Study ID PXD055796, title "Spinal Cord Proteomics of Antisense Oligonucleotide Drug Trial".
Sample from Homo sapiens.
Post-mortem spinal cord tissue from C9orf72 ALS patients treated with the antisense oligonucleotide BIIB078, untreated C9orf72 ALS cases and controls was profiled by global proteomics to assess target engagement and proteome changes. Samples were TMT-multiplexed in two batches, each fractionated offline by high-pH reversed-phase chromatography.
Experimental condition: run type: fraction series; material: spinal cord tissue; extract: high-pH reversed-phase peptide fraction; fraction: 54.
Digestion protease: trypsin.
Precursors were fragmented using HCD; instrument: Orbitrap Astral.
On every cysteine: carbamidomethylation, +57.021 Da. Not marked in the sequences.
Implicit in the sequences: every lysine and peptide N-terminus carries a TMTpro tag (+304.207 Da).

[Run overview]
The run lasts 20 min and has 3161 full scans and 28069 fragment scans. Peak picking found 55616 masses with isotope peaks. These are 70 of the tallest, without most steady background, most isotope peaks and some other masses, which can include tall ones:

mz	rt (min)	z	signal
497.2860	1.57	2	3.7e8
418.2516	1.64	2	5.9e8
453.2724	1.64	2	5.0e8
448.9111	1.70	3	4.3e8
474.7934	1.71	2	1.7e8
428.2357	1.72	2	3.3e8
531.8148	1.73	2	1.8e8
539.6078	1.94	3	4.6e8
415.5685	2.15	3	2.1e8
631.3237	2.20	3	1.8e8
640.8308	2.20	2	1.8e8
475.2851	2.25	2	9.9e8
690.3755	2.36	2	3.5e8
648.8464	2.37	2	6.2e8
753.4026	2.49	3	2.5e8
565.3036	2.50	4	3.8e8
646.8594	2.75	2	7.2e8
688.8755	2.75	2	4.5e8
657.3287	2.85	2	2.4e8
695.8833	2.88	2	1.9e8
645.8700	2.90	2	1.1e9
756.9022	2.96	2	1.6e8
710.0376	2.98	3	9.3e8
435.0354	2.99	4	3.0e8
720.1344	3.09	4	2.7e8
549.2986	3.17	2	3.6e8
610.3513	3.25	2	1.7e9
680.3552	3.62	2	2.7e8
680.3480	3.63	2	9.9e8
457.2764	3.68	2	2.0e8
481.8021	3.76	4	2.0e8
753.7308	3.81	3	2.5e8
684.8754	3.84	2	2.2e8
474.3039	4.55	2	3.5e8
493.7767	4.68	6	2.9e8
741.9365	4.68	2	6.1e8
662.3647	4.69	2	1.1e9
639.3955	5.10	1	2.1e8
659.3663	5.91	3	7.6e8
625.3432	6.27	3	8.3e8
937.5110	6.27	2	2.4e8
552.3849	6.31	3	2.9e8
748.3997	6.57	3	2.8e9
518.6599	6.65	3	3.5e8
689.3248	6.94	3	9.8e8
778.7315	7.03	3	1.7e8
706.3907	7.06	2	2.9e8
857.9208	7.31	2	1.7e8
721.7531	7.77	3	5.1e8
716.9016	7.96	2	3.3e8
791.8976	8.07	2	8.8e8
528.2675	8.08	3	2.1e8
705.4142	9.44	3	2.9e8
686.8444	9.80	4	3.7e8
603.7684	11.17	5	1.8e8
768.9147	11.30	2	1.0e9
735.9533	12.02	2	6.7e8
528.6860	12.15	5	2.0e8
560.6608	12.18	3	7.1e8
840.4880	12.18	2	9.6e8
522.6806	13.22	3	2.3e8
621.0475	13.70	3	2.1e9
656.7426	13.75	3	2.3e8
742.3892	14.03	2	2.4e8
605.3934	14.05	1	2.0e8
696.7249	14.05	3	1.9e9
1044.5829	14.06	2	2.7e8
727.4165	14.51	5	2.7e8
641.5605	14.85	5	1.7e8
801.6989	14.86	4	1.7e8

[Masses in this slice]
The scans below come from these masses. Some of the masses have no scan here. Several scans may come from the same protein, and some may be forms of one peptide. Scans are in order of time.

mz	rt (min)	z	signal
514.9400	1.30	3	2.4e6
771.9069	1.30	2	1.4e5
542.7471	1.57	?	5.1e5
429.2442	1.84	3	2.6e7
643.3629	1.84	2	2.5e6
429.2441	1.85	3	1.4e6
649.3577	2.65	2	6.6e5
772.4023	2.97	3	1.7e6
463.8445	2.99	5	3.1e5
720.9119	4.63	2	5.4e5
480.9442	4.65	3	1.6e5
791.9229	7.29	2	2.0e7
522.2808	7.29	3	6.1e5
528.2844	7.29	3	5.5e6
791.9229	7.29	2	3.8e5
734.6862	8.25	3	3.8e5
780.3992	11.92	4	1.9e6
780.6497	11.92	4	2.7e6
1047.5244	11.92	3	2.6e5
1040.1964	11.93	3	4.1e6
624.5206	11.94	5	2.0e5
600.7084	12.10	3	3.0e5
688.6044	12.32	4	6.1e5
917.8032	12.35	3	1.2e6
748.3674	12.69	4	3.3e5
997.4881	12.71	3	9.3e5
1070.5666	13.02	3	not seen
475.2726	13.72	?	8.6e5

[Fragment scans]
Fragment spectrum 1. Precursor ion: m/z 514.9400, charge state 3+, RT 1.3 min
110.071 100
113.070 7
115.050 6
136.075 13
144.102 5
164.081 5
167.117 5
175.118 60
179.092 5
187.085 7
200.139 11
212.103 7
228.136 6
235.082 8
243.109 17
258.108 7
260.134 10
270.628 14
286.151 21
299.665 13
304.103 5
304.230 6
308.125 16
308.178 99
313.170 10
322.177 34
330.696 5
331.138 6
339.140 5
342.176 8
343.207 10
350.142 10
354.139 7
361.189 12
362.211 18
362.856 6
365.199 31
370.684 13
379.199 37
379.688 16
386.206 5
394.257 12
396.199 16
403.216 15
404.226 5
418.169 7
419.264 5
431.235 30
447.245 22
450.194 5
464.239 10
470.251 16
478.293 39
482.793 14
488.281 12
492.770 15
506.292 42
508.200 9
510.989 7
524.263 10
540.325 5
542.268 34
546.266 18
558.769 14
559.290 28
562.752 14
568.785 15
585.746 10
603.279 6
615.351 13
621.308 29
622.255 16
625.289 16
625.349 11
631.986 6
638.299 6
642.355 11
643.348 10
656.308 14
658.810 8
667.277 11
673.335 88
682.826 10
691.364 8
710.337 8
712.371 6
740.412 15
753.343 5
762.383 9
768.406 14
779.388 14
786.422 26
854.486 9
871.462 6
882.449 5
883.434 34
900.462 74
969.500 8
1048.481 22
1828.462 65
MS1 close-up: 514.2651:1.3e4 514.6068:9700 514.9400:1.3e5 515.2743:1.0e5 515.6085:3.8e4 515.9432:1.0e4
Leading candidate: NSHNLNQQQR, probability 0.99
Peak annotations: y1 = 175.118, y3 = 431.235, y4 = 559.290, y5 = 673.335, y6 = 786.422, y7 = 900.462, b1 = 419.264, b2 = 506.292, b3 = 643.348, b3^2 = 322.177, b4^2 = 379.199, b6^2 = 492.770, y2-17 = 286.151, y4-17 = 542.268, y5-17 = 656.308, y7-17 = 883.434, b2-18 = 488.281, b3-18^2 = 313.170, b4-17^2 = 370.684, a2 = 478.293, a3 = 615.351, internal NL-28 = 200.139, internal NL = 228.136, internal NQ = 243.109, internal SHN = 339.140, internal NLN = 342.176, immonium H = 110.071

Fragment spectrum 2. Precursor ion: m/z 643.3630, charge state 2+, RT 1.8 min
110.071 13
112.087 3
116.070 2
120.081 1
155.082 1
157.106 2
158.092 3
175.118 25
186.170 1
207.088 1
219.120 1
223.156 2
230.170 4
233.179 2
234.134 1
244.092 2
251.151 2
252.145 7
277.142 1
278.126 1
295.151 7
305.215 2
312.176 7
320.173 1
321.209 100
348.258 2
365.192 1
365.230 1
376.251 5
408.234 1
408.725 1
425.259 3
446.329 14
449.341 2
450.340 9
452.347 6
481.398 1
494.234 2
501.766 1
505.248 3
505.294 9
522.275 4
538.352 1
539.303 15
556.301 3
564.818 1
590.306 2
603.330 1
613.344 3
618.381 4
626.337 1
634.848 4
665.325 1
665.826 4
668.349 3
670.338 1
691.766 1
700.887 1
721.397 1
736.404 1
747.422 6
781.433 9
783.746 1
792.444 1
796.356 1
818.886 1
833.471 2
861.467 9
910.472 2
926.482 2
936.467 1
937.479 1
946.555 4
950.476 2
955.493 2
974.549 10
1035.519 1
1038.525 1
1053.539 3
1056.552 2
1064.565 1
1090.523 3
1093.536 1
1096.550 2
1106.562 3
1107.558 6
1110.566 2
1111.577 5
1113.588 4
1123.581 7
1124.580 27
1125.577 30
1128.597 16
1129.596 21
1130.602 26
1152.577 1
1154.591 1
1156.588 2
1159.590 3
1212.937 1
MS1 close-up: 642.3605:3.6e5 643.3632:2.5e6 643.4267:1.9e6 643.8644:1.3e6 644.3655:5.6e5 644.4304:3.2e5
Leading candidate: AEIENLHR, probability 0.99
Peak annotations: y1 = 175.118, y2 = 312.176, y3 = 425.259, y4 = 539.303, y5 = 668.349, y6 = 781.433, y7 = 910.472, b1 = 376.251, b2 = 505.294, b3 = 618.381, b4 = 747.422, b5 = 861.467, b6 = 974.549, b7^2 = 556.301, y1-18 = 157.106, y1-17 = 158.092, y2-17 = 295.151, y3-17 = 408.234, y4-17 = 522.275, a1 = 348.258, a5 = 833.471, a6 = 946.555, precursor-17^2 = 634.848, internal NLH = 365.192, internal ENLH = 494.234, immonium H = 110.071, immonium R-17 = 112.087, tag ion = 305.215

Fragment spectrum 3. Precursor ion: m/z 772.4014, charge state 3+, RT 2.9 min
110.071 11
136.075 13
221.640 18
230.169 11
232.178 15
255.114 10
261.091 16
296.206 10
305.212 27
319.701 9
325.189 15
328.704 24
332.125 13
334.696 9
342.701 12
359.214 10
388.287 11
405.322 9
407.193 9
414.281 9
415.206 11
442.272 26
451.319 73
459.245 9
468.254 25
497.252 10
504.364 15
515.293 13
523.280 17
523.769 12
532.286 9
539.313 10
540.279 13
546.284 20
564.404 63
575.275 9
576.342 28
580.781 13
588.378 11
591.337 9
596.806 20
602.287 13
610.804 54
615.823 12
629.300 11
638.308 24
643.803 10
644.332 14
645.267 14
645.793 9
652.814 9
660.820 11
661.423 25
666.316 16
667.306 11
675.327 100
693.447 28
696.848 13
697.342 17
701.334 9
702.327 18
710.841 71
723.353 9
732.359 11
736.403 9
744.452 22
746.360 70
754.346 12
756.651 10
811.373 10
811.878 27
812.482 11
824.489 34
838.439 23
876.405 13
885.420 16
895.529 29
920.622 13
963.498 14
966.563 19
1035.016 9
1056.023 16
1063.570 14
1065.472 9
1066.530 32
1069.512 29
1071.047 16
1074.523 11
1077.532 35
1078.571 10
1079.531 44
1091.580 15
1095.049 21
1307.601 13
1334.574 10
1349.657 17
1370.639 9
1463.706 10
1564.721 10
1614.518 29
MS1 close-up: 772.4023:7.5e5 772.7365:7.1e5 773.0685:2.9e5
Leading candidate: RDHSYQEEAAMELK, probability 0.99
Peak annotations: y1 = 451.319, y2 = 564.404, y3 = 693.447, y4 = 824.489, y5 = 895.529, y6 = 966.563, b2 = 576.342, b5 = 963.498, b6^2 = 546.284, b7^2 = 610.804, b8 = 1349.657, b8^2 = 675.327, b9^2 = 710.841, b10^2 = 746.360, b11^2 = 811.878, b12^2 = 876.405, y7-17 = 1078.571, b6-17 = 1074.523, b7-17^2 = 602.287, b8-18^2 = 666.316, b9-17^2 = 702.327, internal ME = 261.091, immonium H = 110.071, immonium Y = 136.075

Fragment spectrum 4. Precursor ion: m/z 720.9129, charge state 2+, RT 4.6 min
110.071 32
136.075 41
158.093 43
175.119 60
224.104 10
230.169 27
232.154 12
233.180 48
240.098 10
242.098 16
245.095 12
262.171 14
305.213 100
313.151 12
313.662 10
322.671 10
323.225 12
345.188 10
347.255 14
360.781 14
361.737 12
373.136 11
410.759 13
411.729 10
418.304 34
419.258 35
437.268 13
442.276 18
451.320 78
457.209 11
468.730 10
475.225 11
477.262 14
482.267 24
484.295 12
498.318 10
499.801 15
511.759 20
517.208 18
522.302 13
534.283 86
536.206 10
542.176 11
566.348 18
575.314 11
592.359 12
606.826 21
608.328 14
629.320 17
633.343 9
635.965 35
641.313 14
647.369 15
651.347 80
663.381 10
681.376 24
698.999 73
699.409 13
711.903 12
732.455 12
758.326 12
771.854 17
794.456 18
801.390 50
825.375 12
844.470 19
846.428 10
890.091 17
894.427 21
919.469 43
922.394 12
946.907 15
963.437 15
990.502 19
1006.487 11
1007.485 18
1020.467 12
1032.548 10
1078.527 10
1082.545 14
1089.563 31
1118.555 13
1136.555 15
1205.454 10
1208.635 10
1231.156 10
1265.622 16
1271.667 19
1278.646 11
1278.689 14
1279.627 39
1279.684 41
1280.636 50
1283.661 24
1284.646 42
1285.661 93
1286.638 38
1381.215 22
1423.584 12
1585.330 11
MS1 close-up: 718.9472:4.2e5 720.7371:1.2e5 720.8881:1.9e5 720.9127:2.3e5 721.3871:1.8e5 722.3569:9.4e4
Leading candidate: NDLIDDK, probability 0.90
Peak annotations: y1 = 451.320, y2 = 566.348, y3 = 681.376, y4 = 794.456, b1 = 419.258, b2 = 534.283, b3 = 647.369, b6 = 990.502, precursor-18^2 = 711.903, tag ion = 305.213

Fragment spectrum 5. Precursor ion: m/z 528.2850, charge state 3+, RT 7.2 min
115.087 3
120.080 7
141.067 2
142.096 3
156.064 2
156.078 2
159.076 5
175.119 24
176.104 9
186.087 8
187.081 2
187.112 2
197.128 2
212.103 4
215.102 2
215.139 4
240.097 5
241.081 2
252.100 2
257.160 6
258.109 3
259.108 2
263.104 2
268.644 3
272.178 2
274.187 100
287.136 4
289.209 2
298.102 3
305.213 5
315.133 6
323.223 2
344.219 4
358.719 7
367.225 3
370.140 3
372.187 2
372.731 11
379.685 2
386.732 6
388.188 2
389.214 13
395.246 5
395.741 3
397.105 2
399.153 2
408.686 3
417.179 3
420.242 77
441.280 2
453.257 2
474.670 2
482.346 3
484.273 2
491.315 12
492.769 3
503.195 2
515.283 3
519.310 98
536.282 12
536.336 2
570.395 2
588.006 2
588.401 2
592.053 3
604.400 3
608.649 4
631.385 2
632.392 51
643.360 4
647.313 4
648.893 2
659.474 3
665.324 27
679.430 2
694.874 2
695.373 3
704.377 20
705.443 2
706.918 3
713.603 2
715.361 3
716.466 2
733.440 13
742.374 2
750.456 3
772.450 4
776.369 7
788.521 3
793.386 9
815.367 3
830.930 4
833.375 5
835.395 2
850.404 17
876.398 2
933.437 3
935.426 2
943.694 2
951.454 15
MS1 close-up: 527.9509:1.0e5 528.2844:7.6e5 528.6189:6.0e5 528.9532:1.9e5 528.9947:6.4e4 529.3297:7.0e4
Leading candidate: DVLTGQEFDVR, probability 0.99
Peak annotations: y1 = 175.119, y2 = 274.187, y3 = 389.214, y4 = 536.282, y4^2 = 268.644, y5 = 665.324, y6 = 793.386, y7 = 850.404, y8 = 951.454, b1 = 420.242, b2 = 519.310, b3 = 632.392, b4 = 733.440, y2-17 = 257.160, y3-17 = 372.187, y5-18 = 647.313, y6-18^2 = 388.188, y7-17 = 833.375, y8-18 = 933.437, b5-18 = 772.450, a2 = 491.315, a3 = 604.400, a4 = 705.443, internal TG-18 = 141.067, internal TG = 159.076, internal GQ = 186.087, internal LT-18 = 197.128, internal DV = 215.102, internal LT = 215.139, internal QE-18 = 240.097, internal QE = 258.109, internal FD = 263.104, internal TGQ = 287.136, immonium F = 120.080, tag ion = 305.213

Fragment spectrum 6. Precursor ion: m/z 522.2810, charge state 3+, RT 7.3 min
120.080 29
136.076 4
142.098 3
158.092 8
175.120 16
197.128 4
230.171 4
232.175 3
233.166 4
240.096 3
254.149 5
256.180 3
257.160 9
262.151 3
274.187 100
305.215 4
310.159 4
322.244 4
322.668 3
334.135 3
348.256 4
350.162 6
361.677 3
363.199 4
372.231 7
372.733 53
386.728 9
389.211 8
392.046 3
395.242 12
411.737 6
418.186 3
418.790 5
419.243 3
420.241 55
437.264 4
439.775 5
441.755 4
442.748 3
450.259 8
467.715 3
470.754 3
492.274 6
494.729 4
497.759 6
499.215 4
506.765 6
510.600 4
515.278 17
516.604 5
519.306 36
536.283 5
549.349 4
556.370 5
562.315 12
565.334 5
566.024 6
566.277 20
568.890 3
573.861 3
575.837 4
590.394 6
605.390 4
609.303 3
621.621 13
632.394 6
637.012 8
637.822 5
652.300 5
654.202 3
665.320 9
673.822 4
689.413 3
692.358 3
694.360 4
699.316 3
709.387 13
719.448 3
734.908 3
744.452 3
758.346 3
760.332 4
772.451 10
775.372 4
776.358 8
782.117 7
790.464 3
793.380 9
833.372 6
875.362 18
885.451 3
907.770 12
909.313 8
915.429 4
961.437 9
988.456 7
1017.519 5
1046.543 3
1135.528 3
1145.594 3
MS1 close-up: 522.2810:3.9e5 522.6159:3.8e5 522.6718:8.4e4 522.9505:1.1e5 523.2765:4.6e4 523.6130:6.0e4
Against scan 5, the neutral mass is about 18.01 Da lighter. Recurring here: scan 5's b2, b3, y1, y2, y3, y4, y5 and y6.
Leading candidate: DVLT(-h2o)GQEFDVR, probability 0.90
Peak annotations: y1 = 175.120, y2 = 274.187, y3 = 389.211, y4 = 536.283, y5 = 665.320, y6 = 793.380, y9 = 1046.543, y10 = 1145.594, b1 = 420.241, b2 = 519.306, b3 = 632.394, b5 = 772.451, y1-17 = 158.092, y2-17 = 257.160, y6-18 = 775.372, y6-17 = 776.358, y7-17 = 833.372, y8-18 = 915.429, a5 = 744.452, precursor-17^3 = 516.604, internal LT(-h2o) = 197.128, internal LT(-h2o)G = 254.149, immonium F = 120.080, tag ion = 305.215

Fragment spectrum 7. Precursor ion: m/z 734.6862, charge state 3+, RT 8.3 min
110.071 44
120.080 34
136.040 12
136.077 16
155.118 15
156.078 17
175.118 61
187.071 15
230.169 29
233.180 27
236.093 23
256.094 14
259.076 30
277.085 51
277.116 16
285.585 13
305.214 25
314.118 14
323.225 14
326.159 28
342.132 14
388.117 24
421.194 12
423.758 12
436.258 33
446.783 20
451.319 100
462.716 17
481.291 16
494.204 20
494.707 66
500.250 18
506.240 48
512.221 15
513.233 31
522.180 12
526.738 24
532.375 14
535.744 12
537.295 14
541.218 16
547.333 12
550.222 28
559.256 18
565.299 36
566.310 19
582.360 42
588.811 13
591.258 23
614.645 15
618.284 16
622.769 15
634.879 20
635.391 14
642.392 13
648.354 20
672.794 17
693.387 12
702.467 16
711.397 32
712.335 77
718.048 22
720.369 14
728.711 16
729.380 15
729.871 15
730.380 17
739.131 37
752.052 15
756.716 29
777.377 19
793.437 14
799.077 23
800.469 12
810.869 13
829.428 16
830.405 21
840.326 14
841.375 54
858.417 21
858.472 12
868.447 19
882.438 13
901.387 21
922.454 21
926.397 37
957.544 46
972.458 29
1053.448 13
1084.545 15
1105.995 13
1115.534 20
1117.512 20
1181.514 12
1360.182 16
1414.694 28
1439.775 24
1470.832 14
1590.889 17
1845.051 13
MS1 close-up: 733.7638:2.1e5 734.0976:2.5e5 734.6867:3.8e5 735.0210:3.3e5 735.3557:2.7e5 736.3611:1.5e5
Leading candidate: MEM(ox)EM(ox)EQVFEMK, probability 0.99
Peak annotations: y1 = 451.319, y2 = 582.360, y3 = 711.397, y4 = 858.472, y5 = 957.544, b1 = 436.258, b2 = 565.299, b3 = 712.335, b4 = 841.375, y3-18 = 693.387, y10-17^2 = 810.869, b4-64 = 777.377, b7-64 = 1181.514, a2 = 537.295, immonium F = 120.080, tag ion = 305.214

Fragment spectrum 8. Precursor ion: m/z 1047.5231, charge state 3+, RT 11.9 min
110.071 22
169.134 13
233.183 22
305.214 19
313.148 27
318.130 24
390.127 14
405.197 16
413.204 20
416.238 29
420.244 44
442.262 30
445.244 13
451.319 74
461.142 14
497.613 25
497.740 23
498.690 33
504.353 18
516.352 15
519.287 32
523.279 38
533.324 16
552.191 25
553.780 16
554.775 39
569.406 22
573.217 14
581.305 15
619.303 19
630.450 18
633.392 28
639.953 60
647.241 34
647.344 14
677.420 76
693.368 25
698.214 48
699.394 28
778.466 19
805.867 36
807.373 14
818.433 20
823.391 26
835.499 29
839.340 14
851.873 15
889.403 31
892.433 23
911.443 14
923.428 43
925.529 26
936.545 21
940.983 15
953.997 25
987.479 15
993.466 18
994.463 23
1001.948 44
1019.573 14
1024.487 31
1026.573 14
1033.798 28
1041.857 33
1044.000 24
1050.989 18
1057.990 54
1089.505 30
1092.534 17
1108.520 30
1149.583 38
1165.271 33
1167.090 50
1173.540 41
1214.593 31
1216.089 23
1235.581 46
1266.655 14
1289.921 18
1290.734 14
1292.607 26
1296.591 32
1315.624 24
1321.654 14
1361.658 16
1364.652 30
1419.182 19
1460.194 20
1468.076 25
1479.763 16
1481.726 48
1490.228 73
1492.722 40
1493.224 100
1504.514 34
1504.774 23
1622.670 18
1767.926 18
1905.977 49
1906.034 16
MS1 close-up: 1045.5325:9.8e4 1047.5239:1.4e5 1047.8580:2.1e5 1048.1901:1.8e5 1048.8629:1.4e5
Leading candidate: DLCDGQLEGAEIGSTEITFTPEK and a sodium ion in place of a proton (+21.982 Da), position not fixed by the fragments, probability 0.90
Peak annotations: y1 = 451.319, y3 = 677.420, y4 = 778.466, y5 = 925.529, y6 = 1026.573, y15 = 1905.977, y19^2 = 1167.090, b1 = 420.244, b2 = 533.324, b3 = 693.368, b6 = 993.466, b8 = 1235.581, b9 = 1292.607, y20-17^2 = 1216.089, b7-17 = 1089.505, precursor-17^3 = 1041.857, internal STE = 318.130, internal CDGQ = 461.142, tag ion = 305.214

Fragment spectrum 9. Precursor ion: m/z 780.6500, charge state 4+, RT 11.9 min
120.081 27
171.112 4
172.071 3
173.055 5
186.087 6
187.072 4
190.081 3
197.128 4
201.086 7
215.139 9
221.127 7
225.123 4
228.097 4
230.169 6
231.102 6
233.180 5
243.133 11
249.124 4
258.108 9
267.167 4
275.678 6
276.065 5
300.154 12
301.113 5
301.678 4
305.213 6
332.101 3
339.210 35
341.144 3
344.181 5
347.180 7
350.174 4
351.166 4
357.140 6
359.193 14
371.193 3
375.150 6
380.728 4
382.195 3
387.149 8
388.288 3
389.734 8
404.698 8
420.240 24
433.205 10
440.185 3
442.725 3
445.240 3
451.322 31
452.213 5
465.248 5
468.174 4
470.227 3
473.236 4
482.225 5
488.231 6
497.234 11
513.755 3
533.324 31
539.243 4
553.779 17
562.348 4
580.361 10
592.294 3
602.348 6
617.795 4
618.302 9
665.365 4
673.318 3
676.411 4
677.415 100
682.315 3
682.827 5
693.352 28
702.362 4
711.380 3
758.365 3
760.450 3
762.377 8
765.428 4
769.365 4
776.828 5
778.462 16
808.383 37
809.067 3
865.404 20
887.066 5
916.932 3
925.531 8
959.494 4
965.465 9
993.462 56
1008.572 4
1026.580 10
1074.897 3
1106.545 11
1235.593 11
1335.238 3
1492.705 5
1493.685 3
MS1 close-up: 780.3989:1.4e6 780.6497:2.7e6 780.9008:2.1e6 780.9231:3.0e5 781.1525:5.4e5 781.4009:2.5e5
Leading candidate: DLCDGQLEGAEIGSTEITFTPEK as its M+1 isotope, probability 0.99
Peak annotations: y1 = 451.322, y2 = 580.361, y3 = 677.415, y3^2 = 339.210, y4 = 778.462, y4^2 = 389.734, y5 = 925.531, y6 = 1026.580, b1 = 420.240, b2 = 533.324, b3 = 693.352, b4 = 808.383, b5 = 865.404, b6 = 993.462, b7 = 1106.545, b8 = 1235.593, y2-18 = 562.348, y4-18 = 760.450, y4-18^2 = 380.728, y6-18 = 1008.572, a3 = 665.365, a6 = 965.465, internal IG = 171.112, internal DG = 173.055, internal GQ = 186.087, internal EG = 187.072, internal IT-18 = 197.128, internal AE = 201.086, internal IT = 215.139, internal TF-28 = 221.127, internal LE-18 = 225.123, internal LE = 243.133, internal TF = 249.124, internal EGA = 258.108, internal CD = 276.065, internal LEG = 300.154, internal DGQ = 301.113, internal TEI = 344.181, internal IGST = 359.193, internal QLE = 371.193, internal GSTE = 375.150, internal EGAE = 387.149, immonium F = 120.081, tag ion = 305.213

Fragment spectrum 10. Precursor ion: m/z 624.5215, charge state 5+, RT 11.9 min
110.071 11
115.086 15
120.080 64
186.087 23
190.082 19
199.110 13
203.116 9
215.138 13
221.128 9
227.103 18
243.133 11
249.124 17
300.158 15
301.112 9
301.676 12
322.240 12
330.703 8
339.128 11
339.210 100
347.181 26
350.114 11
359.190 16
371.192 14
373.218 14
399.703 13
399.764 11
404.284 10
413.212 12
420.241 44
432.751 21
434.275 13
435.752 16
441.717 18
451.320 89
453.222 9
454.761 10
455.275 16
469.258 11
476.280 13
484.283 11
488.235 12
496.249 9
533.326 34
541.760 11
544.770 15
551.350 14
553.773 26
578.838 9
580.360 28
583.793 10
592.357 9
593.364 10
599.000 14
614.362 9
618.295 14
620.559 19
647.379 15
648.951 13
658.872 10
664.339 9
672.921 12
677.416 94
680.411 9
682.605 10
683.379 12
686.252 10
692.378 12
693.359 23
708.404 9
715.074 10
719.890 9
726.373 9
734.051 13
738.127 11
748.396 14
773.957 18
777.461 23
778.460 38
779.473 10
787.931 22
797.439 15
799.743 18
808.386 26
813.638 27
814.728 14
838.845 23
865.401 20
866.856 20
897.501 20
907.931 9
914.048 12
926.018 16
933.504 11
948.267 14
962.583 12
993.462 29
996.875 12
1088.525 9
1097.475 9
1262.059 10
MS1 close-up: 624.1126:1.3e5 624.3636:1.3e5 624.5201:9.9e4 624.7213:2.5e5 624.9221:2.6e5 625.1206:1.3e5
Against scan 8, this peptide measures about 21.98 Da lighter. Recurring here: that scan's b1, b2, b3, b6, y1, y3 and y4.
Leading candidate: DLCDGQLEGAEIGSTEITFTPEK, probability 0.90
Peak annotations: y1 = 451.320, y2 = 580.360, y3 = 677.416, y3^2 = 339.210, y4 = 778.460, b1 = 420.241, b2 = 533.326, b3 = 693.359, b4 = 808.386, b5 = 865.401, b6 = 993.462, y3-17^2 = 330.703, y5-17^2 = 454.761, y10-18^2 = 719.890, y11-18^2 = 748.396, y15-18^2 = 933.504, b7-18 = 1088.525, internal DGQ = 301.112, internal IGST = 359.190, internal QLE = 371.192, immonium F = 120.080

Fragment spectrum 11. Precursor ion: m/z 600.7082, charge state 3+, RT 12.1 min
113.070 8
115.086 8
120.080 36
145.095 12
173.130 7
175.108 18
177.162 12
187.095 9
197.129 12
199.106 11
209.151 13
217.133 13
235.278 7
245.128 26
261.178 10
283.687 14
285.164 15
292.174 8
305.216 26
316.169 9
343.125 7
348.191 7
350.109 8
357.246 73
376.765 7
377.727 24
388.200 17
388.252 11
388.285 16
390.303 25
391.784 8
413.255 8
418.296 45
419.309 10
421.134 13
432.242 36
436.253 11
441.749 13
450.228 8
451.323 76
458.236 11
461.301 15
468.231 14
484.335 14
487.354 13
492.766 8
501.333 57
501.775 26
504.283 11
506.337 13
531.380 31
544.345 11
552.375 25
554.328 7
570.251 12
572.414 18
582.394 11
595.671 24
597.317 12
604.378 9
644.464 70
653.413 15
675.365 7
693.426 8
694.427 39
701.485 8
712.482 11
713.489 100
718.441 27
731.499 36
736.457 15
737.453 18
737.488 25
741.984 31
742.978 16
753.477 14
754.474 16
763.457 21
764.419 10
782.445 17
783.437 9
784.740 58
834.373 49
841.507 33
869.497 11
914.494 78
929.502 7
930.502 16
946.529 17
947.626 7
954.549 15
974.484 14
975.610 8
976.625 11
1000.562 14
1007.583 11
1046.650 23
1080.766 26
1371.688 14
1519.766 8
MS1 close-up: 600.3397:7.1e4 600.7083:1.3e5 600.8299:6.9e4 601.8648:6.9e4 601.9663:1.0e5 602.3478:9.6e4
Leading candidate: IILSPFATTTK, probability 0.99
Peak annotations: y1 = 451.323, y2 = 552.375, y3 = 653.413, y4 = 754.474, y5^2 = 413.255, b1 = 418.296, b2 = 531.380, b3 = 644.464, b4 = 731.499, b6 = 975.610, b7 = 1046.650, y4-18 = 736.457, y6-18 = 954.549, b4-18 = 713.489, a1 = 390.303, a6 = 947.626, immonium F = 120.080, tag ion = 305.216

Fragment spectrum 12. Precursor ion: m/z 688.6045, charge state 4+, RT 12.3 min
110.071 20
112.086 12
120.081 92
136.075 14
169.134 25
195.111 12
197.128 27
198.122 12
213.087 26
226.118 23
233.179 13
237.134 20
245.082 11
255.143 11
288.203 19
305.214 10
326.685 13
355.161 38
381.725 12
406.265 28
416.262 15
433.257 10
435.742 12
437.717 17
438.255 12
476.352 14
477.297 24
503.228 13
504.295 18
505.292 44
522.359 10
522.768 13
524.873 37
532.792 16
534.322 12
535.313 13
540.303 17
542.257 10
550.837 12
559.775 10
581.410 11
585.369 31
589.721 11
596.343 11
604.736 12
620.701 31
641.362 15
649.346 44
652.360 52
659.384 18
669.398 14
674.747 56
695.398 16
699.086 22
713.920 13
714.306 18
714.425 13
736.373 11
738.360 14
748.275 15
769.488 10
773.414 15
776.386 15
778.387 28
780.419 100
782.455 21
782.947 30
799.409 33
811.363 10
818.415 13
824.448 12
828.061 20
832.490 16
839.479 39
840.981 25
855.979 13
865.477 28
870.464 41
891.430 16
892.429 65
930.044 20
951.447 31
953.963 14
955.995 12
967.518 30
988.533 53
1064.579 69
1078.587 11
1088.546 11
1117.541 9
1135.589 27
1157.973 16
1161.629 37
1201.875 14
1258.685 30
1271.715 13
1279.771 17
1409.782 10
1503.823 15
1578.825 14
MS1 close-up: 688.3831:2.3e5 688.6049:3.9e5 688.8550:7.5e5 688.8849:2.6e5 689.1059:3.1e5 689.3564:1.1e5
Leading candidate: EAFQPQEPDFPPPPPDLEQLR, probability 0.99
Peak annotations: y2 = 288.203, y3 = 416.262, y6 = 773.414, y7 = 870.464, y7^2 = 435.742, y8 = 967.518, y9 = 1064.579, y9^2 = 532.792, y10 = 1161.629, y11 = 1258.685, b2 = 505.292, b3 = 652.360, b4 = 780.419, y5-17 = 641.362, b7-17 = 1117.541, a1 = 406.265, a2 = 477.297, internal PQE = 355.161, internal PQEPDF = 714.306, immonium R-17 = 112.086, immonium F = 120.081, tag ion = 305.214

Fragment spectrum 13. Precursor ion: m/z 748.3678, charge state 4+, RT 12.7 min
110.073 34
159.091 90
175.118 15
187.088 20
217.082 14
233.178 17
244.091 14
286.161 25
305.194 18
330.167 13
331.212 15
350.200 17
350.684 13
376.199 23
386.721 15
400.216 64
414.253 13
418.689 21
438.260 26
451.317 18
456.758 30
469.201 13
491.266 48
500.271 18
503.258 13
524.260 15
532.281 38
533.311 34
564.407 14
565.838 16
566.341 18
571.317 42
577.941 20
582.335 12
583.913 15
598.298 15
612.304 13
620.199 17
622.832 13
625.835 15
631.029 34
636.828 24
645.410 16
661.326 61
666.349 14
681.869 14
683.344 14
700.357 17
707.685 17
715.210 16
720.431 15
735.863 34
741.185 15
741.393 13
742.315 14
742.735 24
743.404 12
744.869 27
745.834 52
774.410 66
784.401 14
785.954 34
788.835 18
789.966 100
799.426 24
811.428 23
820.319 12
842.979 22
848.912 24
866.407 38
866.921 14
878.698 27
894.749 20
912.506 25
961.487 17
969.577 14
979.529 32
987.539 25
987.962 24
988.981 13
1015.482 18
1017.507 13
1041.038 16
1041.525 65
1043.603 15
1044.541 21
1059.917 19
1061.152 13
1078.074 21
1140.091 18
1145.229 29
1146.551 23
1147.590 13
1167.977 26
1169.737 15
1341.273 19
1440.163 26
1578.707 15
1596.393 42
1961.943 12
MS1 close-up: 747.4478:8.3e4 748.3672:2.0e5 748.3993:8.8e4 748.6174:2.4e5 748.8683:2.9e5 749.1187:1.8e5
Leading candidate: EHEVLSLCSEQDIEGWLEGVNSR, probability 0.99
Peak annotations: y1 = 175.118, y3 = 376.199, y5 = 532.281, y6 = 661.326, y7 = 774.410, y9 = 1017.507, y10 = 1146.551, b2 = 571.317, b2^2 = 286.161, b3 = 700.357, b3^2 = 350.684, b4 = 799.426, b4^2 = 400.216, b5 = 912.506, b5^2 = 456.758, b6^2 = 500.271, b8^2 = 636.828, b10^2 = 744.869, b12^2 = 866.407, b6-18^2 = 491.266, b10-18^2 = 735.863, immonium H = 110.073, immonium W = 159.091

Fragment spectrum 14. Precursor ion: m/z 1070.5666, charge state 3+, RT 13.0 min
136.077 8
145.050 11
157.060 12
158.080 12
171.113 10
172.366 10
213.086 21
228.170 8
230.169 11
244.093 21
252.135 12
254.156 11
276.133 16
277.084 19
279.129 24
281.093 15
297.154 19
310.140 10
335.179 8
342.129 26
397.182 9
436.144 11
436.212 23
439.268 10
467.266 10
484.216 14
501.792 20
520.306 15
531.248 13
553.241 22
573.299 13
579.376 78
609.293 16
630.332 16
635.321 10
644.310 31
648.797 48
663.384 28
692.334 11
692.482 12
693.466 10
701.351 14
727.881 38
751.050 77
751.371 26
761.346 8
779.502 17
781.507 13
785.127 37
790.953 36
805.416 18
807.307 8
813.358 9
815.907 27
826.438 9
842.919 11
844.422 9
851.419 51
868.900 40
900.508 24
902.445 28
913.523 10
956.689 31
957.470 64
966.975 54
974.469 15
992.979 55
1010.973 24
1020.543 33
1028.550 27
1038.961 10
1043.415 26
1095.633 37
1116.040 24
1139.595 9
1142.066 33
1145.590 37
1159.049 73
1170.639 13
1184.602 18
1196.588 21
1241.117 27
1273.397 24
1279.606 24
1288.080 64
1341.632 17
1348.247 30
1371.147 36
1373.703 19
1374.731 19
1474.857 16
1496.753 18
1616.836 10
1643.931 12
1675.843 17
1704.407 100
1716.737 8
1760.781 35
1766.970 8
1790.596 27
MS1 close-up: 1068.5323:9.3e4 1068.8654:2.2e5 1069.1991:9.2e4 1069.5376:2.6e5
Leading candidate: DRPVAGEDDLEQATEALDSISLAGK as its M+1 isotope, probability 0.45; PSSSRSYVTTSTRTYSLGSALRPSTSR, probability 0.20
More than one peptide fits the precursor and some of the fragments.
Peak annotations (best match): y3 = 579.376, b6 = 900.508, b11^2 = 751.371, b19^2 = 1159.049, b16-17^2 = 992.979

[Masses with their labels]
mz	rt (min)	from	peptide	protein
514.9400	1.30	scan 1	NSHNLNQQQR	VPS8
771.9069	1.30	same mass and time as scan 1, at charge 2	NSHNLNQQQR	VPS8
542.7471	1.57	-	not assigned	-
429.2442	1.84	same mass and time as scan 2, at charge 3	AEIENLHR	MOG
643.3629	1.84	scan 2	AEIENLHR	MOG
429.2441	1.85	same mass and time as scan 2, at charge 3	AEIENLHR	MOG
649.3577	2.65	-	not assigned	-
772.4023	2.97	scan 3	RDHSYQEEAAMELK	MOG
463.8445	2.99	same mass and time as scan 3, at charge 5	RDHSYQEEAAMELK	MOG
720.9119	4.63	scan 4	NDLIDDK	VPS8
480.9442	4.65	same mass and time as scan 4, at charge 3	NDLIDDK	VPS8
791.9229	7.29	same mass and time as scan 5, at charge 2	DVLTGQEFDVR	GPD2
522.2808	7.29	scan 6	DVLT(-h2o)GQEFDVR	GPD2
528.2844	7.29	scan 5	DVLTGQEFDVR	GPD2
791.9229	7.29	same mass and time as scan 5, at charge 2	DVLTGQEFDVR	GPD2
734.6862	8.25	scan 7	MEM(ox)EM(ox)EQVFEMK	SEPTIN7
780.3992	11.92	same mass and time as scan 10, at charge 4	DLCDGQLEGAEIGSTEITFTPEK	RTCA
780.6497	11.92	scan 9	DLCDGQLEGAEIGSTEITFTPEK as its M+1 isotope	RTCA
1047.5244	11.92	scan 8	DLCDGQLEGAEIGSTEITFTPEK + a sodium ion in place of a proton (+21.982 Da) (site open)	RTCA
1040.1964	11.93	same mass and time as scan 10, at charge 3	DLCDGQLEGAEIGSTEITFTPEK	RTCA
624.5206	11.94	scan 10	DLCDGQLEGAEIGSTEITFTPEK	RTCA
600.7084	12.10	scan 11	IILSPFATTTK	SH3BP4
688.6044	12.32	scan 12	EAFQPQEPDFPPPPPDLEQLR	VCL
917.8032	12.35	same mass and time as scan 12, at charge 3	EAFQPQEPDFPPPPPDLEQLR	VCL
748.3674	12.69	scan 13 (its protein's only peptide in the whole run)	EHEVLSLCSEQDIEGWLEGVNSR	SNX18 (rests on one peptide)
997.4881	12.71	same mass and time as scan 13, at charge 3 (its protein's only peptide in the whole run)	EHEVLSLCSEQDIEGWLEGVNSR	SNX18 (rests on one peptide)
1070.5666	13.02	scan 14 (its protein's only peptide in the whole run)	DRPVAGEDDLEQATEALDSISLAGK as its M+1 isotope (only a guess)	WDR81, if the peptide is right (rests on one peptide)
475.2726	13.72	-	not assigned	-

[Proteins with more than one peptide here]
- Scans 1 and 4: 2 peptides of Vacuolar protein sorting-associated protein 8 homolog (VPS8, Q8N3P4). These scans cover residues 49-55 and 1130-1139 of its 1428 residues.
- Scans 2 and 3: 2 peptides of Myelin-oligodendrocyte glycoprotein (MOG, Q16653). These scans cover residues 130-143 and 188-195 of its 247 residues.